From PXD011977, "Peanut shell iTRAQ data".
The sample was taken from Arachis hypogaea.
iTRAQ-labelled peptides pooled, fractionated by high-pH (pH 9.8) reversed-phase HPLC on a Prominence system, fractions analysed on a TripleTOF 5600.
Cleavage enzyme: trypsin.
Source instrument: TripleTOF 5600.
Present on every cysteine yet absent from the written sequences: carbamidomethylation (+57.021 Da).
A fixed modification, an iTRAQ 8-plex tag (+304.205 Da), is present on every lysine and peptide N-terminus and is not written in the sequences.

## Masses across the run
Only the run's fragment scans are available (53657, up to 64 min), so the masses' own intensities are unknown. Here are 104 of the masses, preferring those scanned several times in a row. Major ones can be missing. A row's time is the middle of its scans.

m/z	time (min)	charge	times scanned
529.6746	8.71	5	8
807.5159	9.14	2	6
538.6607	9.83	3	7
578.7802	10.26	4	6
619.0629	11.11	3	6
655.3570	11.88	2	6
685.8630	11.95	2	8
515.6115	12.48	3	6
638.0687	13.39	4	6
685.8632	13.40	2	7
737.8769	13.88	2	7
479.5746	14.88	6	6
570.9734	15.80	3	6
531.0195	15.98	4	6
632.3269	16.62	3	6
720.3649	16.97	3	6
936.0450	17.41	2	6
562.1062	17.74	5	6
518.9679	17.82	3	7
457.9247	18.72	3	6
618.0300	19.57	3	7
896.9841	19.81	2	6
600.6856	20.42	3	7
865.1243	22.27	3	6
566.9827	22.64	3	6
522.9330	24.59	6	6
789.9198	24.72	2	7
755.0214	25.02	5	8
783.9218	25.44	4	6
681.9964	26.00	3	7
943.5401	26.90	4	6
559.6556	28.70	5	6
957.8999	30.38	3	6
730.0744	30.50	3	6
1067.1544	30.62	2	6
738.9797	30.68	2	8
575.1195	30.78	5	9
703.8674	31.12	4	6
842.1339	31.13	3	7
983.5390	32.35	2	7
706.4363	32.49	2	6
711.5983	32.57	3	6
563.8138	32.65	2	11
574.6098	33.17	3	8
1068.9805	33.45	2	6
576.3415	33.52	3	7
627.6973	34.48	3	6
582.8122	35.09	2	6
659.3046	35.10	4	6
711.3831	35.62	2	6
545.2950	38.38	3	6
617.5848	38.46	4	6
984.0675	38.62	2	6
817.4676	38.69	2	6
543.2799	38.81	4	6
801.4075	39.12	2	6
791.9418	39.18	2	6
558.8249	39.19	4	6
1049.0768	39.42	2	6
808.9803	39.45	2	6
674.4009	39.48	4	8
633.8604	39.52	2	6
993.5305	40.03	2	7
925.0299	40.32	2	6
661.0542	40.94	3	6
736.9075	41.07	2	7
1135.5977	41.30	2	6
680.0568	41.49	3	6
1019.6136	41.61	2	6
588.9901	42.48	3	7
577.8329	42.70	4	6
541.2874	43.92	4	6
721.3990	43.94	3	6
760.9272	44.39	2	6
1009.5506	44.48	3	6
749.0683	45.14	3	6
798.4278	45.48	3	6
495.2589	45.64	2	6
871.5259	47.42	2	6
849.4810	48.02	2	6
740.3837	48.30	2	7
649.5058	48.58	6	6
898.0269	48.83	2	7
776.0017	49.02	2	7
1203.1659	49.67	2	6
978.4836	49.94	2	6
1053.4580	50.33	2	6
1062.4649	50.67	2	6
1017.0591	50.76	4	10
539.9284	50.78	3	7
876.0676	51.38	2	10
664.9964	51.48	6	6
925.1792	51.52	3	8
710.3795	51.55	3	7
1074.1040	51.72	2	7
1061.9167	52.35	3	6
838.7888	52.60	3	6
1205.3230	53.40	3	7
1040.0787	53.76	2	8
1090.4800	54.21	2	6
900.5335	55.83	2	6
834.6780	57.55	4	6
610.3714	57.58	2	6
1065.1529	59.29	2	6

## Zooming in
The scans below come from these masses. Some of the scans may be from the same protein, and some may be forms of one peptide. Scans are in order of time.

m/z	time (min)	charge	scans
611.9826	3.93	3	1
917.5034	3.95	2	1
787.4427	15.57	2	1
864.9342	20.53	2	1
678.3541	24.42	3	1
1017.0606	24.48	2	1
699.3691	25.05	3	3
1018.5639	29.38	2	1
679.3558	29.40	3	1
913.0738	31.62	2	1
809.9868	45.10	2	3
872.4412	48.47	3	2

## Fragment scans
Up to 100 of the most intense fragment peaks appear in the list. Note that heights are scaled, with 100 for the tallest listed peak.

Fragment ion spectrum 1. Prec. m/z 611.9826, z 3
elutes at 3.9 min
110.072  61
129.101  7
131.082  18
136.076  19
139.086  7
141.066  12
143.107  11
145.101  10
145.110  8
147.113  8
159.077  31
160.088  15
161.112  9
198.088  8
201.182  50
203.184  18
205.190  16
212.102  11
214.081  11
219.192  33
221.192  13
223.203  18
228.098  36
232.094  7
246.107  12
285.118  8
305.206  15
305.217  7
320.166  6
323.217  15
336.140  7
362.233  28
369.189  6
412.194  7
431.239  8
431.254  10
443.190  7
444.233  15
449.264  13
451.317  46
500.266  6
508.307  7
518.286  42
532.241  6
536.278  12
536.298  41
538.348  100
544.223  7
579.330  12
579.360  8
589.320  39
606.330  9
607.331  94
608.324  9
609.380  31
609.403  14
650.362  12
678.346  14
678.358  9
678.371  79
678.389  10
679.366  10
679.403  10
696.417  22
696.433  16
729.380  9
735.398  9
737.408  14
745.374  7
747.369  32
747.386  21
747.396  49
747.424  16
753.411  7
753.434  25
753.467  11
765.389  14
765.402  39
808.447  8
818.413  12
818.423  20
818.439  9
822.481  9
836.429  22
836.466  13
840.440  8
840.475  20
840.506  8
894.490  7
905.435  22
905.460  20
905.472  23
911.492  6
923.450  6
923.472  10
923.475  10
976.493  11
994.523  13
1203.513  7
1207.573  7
Ions assigned:
ion	m/z
y1	451.317
y2	538.348
y3	609.380
y4	696.417
y5	753.434
y6	840.475
y7	911.492
b1	362.233
b2	449.264
b3	536.298
b4	607.331
b5	678.371
b6	765.402
b7	836.429
b8	923.472
b9	994.523
y4-NH3	679.403
y7-NH3	894.490
b2-H2O	431.254
b3-H2O	518.286
b4-H2O	589.320
b6-H2O	747.396
b7-H2O	818.439
b8-H2O	905.460
b9-H2O	976.493
b12-H2O	1207.573
a3	508.307
a6	737.408
a7	808.447
parent-NH3^3+	606.330
internal SA-CO	131.082
internal SA-H2O	141.066
internal SA	159.077
internal SGS-H2O	214.081
internal SSA-H2O	228.098
internal SGS	232.094
internal SSA	246.107
Match: GSSAASASASGSASK
Conf.: 0.99
Protein: a variant or close relative of Protein argonaute (Ahy_B03g068595, A0A445AA76)

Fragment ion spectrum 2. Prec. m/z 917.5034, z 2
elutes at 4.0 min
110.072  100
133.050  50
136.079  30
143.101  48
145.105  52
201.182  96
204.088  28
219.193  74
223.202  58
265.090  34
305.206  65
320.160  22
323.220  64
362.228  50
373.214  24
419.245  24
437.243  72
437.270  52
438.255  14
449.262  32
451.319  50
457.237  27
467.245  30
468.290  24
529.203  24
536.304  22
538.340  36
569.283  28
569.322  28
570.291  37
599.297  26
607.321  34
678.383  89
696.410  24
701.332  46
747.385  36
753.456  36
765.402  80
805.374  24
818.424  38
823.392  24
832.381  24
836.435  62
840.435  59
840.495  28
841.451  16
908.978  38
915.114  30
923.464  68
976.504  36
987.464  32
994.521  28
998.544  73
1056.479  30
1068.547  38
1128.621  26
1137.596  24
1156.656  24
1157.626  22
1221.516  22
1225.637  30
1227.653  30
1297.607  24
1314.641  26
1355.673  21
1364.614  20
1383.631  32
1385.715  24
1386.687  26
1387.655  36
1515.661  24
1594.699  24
The same neutral mass as scan 1, at another charge and at about the same time. Recurring here: that scan's b5, b6, b7, b8, b9, y1, y2 and y4.
Ions assigned:
ion	m/z
y1	451.319
y2	538.340
y4	696.410
y8	998.544
y11	1227.653
y13	1385.715
b1	362.228
b2	449.262
b3	536.304
b5	678.383
b6	765.402
b7	836.435
b8	923.464
b9	994.521
y10-NH3^2+	570.291
b6-H2O	747.385
b7-H2O	818.424
b9-H2O	976.504
parent-NH3^2+	908.978
Match: GSSAASASASGSASK
Conf.: 0.99
Protein: a variant or close relative of Protein argonaute (Ahy_B03g068595, A0A445AA76)

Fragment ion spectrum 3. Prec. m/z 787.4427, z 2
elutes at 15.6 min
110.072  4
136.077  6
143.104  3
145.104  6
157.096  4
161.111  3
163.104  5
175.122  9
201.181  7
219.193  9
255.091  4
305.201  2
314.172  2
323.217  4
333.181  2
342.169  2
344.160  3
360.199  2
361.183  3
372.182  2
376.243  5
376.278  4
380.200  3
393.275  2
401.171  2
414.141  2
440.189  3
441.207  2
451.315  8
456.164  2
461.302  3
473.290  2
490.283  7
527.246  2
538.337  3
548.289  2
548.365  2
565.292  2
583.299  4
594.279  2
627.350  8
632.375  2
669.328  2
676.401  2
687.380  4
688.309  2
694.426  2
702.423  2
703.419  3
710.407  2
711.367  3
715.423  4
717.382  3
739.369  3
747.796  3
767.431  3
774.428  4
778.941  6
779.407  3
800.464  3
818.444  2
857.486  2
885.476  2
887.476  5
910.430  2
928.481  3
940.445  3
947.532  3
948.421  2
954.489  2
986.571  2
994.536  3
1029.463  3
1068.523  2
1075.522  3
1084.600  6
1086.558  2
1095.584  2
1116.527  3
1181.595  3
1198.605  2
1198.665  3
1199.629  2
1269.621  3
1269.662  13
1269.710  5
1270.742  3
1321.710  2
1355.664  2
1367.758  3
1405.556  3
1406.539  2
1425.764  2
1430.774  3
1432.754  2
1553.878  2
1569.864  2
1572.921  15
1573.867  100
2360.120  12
Ions assigned:
ion	m/z
y1	175.122
y3	361.183
y6	687.380
y7	800.464
y8	947.532
y9	1084.600
b1	376.243
b2	490.283
b3	627.350
b4	774.428
b6	986.571
y3-NH3	344.160
y10-NH3	1181.595
parent-NH3^2+	778.941
parent	1573.867
imm H	110.072
Match: ANHFLVQVADR
Conf.: 0.99
Protein: Protein argonaute (Ahy_B03g068595, A0A445AA76)

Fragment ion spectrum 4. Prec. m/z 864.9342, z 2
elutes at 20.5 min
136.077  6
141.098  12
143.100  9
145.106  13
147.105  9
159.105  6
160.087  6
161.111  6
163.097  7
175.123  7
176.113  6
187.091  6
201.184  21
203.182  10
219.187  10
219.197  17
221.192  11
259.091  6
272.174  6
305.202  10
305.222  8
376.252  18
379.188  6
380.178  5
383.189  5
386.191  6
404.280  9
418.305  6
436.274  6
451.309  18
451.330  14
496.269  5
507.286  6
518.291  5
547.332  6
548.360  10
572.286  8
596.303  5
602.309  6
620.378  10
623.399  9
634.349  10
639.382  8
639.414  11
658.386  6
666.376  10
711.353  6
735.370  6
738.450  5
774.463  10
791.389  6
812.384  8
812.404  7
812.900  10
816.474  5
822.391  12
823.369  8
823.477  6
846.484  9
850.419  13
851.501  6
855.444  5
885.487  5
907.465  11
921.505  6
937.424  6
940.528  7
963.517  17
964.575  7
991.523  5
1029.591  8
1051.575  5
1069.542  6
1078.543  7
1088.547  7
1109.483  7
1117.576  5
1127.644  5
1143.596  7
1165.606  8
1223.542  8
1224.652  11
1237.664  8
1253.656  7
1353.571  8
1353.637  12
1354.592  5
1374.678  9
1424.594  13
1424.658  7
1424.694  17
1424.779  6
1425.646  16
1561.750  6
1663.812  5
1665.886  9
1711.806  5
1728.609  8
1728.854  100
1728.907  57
Ions assigned: -
Match: unidentified

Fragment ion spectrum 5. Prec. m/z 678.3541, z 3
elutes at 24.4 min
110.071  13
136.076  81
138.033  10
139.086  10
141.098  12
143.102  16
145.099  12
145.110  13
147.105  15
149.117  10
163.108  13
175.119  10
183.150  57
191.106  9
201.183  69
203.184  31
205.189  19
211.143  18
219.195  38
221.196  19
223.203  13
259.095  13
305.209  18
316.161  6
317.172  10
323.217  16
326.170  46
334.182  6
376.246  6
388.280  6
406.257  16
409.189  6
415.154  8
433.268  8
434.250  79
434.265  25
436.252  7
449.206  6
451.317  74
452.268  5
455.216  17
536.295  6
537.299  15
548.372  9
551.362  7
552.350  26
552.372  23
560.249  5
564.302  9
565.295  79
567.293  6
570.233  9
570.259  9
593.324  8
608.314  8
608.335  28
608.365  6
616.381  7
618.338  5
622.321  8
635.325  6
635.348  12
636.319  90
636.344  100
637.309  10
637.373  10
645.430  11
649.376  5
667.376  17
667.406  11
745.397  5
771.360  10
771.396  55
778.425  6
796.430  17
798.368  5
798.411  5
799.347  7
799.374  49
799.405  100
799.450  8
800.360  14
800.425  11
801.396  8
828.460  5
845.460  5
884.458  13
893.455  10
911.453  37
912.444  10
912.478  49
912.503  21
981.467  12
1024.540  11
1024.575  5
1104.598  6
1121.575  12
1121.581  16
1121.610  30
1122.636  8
Ions assigned:
ion	m/z
y1	451.317
y2	552.372
y3	667.406
y4	796.430
y5	911.453
y6	1024.540
y7	1121.610
y11^2+	800.425
b1	434.250
b2	565.295
b3	636.344
b4	799.405
b5	912.478
b7	1122.636
y3-H2O	649.376
y4-H2O	778.425
y5-H2O	893.455
b7-H2O	1104.598
a1	406.257
a2	537.299
a3	608.335
internal IP-CO	183.150
internal IP	211.143
internal PLD	326.170
internal PLDE	455.216
imm Y	136.076
Match: EMAYIPLDEDTK
Conf.: 0.99
Protein: ADP,ATP carrier protein (Ahy_A09g046623, A0A444XC33)

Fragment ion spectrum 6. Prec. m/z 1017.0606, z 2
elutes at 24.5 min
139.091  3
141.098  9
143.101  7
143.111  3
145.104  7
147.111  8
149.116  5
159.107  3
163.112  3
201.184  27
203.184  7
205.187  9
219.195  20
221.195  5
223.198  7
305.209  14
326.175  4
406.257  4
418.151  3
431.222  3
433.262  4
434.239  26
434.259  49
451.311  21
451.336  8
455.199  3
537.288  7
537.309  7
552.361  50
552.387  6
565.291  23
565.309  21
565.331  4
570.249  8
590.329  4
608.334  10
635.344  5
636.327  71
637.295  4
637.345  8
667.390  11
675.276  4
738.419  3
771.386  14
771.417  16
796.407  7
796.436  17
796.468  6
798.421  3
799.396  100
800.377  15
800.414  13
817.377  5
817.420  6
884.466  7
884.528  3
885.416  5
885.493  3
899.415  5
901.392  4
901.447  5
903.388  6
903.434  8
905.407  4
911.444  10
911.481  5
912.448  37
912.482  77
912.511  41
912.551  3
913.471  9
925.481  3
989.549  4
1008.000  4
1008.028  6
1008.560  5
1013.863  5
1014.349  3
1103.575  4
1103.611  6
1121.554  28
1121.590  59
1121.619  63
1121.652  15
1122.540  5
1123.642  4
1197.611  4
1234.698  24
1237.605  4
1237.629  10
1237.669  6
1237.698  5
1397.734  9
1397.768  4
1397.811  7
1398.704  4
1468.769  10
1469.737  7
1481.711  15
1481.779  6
The same neutral mass as scan 5, in a different charge state and at about the same time. The peaks in common include scan 5's b5, y1, y2, y3, y4, y5, y7 and y11^2+.
Ions assigned:
ion	m/z
y1	451.311
y2	552.361
y3	667.390
y4	796.436
y5	911.444
y7	1121.590
y8	1234.698
y9	1397.734
y10	1468.769
y11^2+	800.414
b1	434.259
b2	565.291
b3	636.327
b4	799.396
b5	912.482
b8	1237.629
b10	1481.711
y7-H2O	1103.575
a1	406.257
a2	537.309
a3	608.334
parent-H2O^2+	1008.028
whole tag	305.209
Match: EMAYIPLDEDTK
Conf.: 0.99
Protein: ADP,ATP carrier protein (Ahy_A09g046623, A0A444XC33)

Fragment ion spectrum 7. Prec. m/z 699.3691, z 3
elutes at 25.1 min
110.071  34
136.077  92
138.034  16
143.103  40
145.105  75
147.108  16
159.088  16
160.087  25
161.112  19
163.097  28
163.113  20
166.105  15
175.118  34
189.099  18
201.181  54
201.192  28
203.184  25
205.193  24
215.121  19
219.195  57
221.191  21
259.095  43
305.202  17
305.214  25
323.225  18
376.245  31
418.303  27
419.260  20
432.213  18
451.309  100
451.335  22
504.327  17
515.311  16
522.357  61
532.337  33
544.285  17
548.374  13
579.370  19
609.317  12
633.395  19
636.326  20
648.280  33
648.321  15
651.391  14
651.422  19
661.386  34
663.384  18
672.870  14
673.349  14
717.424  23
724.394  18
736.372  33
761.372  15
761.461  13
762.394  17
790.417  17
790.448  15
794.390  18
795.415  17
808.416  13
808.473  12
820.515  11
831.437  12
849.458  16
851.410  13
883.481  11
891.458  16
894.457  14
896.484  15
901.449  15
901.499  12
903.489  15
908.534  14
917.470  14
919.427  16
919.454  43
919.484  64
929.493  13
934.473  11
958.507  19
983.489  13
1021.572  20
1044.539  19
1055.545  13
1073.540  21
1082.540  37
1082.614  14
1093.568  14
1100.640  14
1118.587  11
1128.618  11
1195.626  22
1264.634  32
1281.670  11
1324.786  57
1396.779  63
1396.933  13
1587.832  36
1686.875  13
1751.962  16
Ions assigned:
ion	m/z
y1	451.309
y2	522.357
y3	651.391
y5	901.499
b1	419.260
b2	532.337
b3	661.386
b4	790.417
b5	919.454
b6	1082.540
b7	1195.626
y5-H2O	883.481
b2-NH3	515.311
b5-H2O	901.449
b8-H2O	1264.634
a3	633.395
imm Y	136.077
whole tag	305.214
Match: NLEEEYLSYEAK
Conf.: 0.99
Protein: Uncharacterized protein (Ahy_A09g041793, A0A445BDT0)

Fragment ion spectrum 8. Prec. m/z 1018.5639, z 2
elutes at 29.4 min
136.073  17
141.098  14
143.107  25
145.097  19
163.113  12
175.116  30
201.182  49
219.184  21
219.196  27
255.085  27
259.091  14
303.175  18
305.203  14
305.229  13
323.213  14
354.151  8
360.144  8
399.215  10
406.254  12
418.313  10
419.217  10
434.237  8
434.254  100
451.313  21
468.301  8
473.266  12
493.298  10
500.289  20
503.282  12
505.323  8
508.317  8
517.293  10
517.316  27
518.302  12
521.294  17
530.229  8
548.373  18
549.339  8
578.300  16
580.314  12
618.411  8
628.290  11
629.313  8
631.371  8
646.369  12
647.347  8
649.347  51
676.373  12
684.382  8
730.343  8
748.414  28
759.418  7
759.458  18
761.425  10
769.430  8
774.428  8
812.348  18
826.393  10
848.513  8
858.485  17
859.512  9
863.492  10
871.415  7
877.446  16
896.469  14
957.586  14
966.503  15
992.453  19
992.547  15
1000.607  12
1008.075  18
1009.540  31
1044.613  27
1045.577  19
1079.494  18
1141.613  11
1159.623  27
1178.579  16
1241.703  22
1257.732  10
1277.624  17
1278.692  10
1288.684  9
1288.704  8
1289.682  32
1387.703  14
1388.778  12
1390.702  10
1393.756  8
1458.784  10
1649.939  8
Ions assigned:
ion	m/z
y1	175.116
y2	303.175
y4	517.316
y8	957.586
y9	1044.613
y10	1159.623
y10^2+	580.314
y11	1288.684
y13	1458.784
b1	434.254
b2	521.294
b3	578.300
b4	649.347
b5	748.414
b6	877.446
b9	1178.579
y4-NH3	500.289
y5-NH3	629.313
y10-H2O	1141.613
b2-H2O	503.282
a1	406.254
a2	493.298
parent-H2O^2+	1009.540
Match: ESGAVEDSVVLETLQR
Conf.: 0.99
Protein: Bifunctional dethiobiotin synthetase/7,8-diamino-pelargonic acid aminotransferase (Ahy_B01g055098, A0A445AV36)

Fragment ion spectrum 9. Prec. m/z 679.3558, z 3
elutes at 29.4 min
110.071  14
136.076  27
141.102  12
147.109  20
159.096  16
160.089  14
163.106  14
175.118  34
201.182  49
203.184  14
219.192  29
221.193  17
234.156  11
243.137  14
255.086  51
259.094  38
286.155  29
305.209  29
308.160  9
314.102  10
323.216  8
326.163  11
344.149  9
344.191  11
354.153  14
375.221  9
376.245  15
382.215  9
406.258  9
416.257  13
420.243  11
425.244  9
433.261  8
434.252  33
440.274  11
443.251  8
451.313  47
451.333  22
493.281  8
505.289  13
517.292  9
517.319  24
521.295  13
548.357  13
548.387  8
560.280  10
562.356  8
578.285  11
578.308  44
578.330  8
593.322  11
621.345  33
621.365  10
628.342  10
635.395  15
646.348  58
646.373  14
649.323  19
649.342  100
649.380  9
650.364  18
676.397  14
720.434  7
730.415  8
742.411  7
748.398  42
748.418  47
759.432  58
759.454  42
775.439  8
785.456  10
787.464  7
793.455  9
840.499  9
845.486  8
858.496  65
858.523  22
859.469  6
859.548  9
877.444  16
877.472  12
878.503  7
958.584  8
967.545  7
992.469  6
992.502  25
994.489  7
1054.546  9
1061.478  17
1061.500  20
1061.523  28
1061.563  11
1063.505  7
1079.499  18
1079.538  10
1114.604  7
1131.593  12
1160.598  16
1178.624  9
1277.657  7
The same neutral mass as scan 8, at another charge and at about the same time. Shared peaks include scan 8's b1, b2, b3, b4, b5, b6, y1 and y4.
Ions assigned:
ion	m/z
y1	175.118
y3	416.257
y4	517.319
y5	646.348
y6	759.432
y7	858.496
b1	434.252
b2	521.295
b3	578.308
b4	649.342
b5	748.418
b6	877.444
b7	992.469
b8	1079.499
b10	1277.657
y2-NH3	286.155
y5-H2O	628.342
y6-NH3	742.411
y7-H2O	840.499
b5-H2O	730.415
b8-H2O	1061.500
a1	406.258
a2	493.281
a4	621.345
whole tag	305.209
Match: ESGAVEDSVVLETLQR
Conf.: 0.99
Protein: Bifunctional dethiobiotin synthetase/7,8-diamino-pelargonic acid aminotransferase (Ahy_B01g055098, A0A445AV36)

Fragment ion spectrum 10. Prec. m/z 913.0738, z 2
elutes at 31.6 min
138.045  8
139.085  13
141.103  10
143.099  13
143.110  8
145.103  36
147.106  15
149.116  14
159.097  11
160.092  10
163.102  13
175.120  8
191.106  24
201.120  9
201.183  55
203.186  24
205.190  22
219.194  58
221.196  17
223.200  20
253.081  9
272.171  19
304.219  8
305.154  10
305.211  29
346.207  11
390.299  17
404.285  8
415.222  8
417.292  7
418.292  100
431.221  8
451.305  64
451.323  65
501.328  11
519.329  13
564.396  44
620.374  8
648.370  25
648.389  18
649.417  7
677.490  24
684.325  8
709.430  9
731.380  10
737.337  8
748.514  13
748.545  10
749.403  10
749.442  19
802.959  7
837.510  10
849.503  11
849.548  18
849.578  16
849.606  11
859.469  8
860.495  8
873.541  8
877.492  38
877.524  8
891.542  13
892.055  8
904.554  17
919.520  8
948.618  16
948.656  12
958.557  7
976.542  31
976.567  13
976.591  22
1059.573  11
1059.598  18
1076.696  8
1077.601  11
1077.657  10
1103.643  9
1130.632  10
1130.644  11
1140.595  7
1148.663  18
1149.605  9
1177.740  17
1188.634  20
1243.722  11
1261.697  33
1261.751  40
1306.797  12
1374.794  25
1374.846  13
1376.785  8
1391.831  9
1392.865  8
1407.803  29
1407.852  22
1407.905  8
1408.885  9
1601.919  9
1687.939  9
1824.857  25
Ions assigned:
ion	m/z
y1	451.323
y2	564.396
y3	677.490
y4	748.514
y5	849.578
y6	948.656
y7	1076.696
y8	1177.740
y9	1306.797
y10	1407.852
b1	418.292
b3	648.389
b4	749.442
b5	877.492
b6	976.567
b7	1077.601
b8	1148.663
b9	1261.751
b10	1374.794
b2-H2O	501.328
b5-H2O	859.469
b6-H2O	958.557
b7-H2O	1059.598
b8-H2O	1130.632
b9-H2O	1243.722
a1	390.299
a5	849.503
parent-NH3^2+	904.554
Match: LTETQVTALLK
Conf.: 0.99
Protein: Protein argonaute (Ahy_B03g068595, A0A445AA76)

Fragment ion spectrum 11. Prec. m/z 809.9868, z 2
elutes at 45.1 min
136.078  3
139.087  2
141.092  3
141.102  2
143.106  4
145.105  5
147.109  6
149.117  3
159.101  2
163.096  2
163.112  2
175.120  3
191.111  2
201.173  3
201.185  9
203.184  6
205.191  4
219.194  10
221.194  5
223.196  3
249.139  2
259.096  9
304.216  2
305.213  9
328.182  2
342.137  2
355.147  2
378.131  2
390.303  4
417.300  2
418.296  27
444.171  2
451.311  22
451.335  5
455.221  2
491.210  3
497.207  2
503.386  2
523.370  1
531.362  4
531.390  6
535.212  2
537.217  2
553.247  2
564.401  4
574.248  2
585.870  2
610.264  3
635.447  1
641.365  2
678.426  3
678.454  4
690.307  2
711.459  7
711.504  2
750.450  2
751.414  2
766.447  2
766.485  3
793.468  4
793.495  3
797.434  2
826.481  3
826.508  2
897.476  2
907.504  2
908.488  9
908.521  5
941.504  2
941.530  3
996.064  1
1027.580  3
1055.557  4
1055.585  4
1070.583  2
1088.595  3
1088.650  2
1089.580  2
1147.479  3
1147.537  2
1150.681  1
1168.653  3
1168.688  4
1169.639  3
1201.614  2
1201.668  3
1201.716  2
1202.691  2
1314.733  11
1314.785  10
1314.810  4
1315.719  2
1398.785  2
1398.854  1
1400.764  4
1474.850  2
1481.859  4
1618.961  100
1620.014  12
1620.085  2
Ions assigned:
ion	m/z
y1	451.311
y2	564.401
y3	711.459
y4	826.508
y5	941.530
y6	1088.595
y7	1201.668
b1	418.296
b2	531.390
b3	678.454
b4	793.468
b5	908.488
b6	1055.585
b7	1168.653
y6-H2O	1070.583
a1	390.303
a2	503.386
a6	1027.580
parent	1618.961
internal FDD	378.131
internal LFDD	491.210
whole tag	305.213
Match: LLFDDFIK
Conf.: 0.99
Protein: Hydroxymethylglutaryl-CoA synthase (Ahy_B05g079165, A0A444Z990)

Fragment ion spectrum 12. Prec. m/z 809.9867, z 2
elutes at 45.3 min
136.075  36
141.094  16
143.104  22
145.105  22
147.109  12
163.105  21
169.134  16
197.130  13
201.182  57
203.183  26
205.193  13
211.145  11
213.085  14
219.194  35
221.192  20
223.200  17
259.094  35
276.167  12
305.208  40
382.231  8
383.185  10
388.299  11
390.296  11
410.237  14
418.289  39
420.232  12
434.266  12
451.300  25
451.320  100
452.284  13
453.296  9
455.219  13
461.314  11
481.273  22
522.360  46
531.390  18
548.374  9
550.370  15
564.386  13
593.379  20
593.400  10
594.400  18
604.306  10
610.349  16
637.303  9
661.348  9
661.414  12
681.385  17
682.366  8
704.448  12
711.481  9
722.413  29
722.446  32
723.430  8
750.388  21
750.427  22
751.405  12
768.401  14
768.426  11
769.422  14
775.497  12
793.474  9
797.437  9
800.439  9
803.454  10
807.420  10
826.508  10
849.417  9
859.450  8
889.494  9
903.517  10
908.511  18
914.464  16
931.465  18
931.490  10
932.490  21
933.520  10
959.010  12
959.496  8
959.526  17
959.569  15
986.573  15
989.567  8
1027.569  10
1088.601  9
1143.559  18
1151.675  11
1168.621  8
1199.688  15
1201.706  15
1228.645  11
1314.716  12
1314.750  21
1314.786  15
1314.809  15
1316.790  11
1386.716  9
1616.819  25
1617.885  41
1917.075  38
The same precursor as scan 11 and at about the same time. Shared peaks include scan 11's b1, b2, b4, y1, y4 and y6.
Ions assigned:
ion	m/z
y1	451.320
y3	711.481
y4	826.508
y6	1088.601
y7	1201.706
b1	418.289
b2	531.390
b4	793.474
b5	908.511
a1	390.296
Match: LLFDDFIK
Conf.: 0.90
Protein: Hydroxymethylglutaryl-CoA synthase (Ahy_B05g079165, A0A444Z990)
Probable second peptide in the scan: FSAASYPDLEVKPVVNALEAAK, charge 4, m/z 808.72; its peaks: y2 522.360, y3 593.400, b5 768.426, b6 931.490, b12 1917.075

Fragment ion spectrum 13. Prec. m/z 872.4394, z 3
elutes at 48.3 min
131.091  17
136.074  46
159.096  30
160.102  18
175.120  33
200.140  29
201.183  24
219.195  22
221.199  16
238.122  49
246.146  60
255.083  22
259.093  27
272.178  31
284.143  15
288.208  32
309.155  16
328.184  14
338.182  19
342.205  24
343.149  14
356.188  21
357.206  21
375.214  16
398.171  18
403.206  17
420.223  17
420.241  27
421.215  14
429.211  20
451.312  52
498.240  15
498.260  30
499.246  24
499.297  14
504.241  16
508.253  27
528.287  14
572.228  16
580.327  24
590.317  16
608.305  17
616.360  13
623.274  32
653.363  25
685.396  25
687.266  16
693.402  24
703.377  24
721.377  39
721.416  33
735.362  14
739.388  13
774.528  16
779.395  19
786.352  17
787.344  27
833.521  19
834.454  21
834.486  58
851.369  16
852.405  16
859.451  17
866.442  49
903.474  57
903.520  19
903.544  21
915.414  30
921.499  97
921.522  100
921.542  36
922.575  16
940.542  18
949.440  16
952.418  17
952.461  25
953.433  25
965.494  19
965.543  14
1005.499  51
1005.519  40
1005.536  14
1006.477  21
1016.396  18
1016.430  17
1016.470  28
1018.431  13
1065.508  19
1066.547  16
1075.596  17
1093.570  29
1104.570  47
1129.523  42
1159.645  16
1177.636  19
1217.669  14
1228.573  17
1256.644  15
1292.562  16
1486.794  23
Ions assigned:
ion	m/z
y1	175.120
y2	338.182
y5	687.266
y6	786.352
y8	1016.430
y9	1129.523
y10	1292.562
b1	420.241
b4	721.416
b5	834.486
b6	921.522
b8	1075.596
b11	1486.794
y4-CH4SO	508.253
b3-H2O	590.317
b6-H2O	903.520
a3	580.327
parent-H2O^3+	866.442
imm Y	136.074
Match: DTSLLSPGTFYLTEVDSM(+15.99)YR
Conf.: 0.99
Protein: Hydroxymethylglutaryl-CoA synthase (Ahy_B05g079165, A0A444Z990)

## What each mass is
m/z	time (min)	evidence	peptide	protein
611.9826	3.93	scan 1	GSSAASASASGSASK	a variant or close relative of Protein argonaute (A0A445AA76)
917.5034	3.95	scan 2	GSSAASASASGSASK	a variant or close relative of Protein argonaute (A0A445AA76)
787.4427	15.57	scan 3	ANHFLVQVADR	Protein argonaute (A0A445AA76)
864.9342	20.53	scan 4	unknown	-
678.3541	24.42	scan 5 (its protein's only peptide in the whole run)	EMAYIPLDEDTK	ADP,ATP carrier protein (A0A444XC33) (rests on one peptide)
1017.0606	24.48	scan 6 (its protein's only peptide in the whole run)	EMAYIPLDEDTK	ADP,ATP carrier protein (A0A444XC33) (rests on one peptide)
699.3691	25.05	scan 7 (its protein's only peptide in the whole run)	NLEEEYLSYEAK	Uncharacterized protein (A0A445BDT0) (rests on one peptide)
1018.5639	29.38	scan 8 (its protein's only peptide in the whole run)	ESGAVEDSVVLETLQR	Bifunctional dethiobiotin synthetase/7,8-diamino-pelargonic acid aminotransferase (A0A445AV36) (rests on one peptide)
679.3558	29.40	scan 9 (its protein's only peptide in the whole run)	ESGAVEDSVVLETLQR	Bifunctional dethiobiotin synthetase/7,8-diamino-pelargonic acid aminotransferase (A0A445AV36) (rests on one peptide)
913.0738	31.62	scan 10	LTETQVTALLK	Protein argonaute (A0A445AA76)
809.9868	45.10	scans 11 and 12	LLFDDFIK	Hydroxymethylglutaryl-CoA synthase (A0A444Z990)
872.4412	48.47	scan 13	DTSLLSPGTFYLTEVDSM(+15.99)YR	Hydroxymethylglutaryl-CoA synthase (A0A444Z990)

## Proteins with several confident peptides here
- Scans 1, 2, 3 and 10: 3 peptides of Protein argonaute (Ahy_B03g068595, A0A445AA76) or of its close relatives.
- Scans 11, 12 and 13: 2 peptides of Hydroxymethylglutaryl-CoA synthase (Ahy_B05g079165, A0A444Z990). These scans cover residues 261-268 and 424-443 of its 467 residues.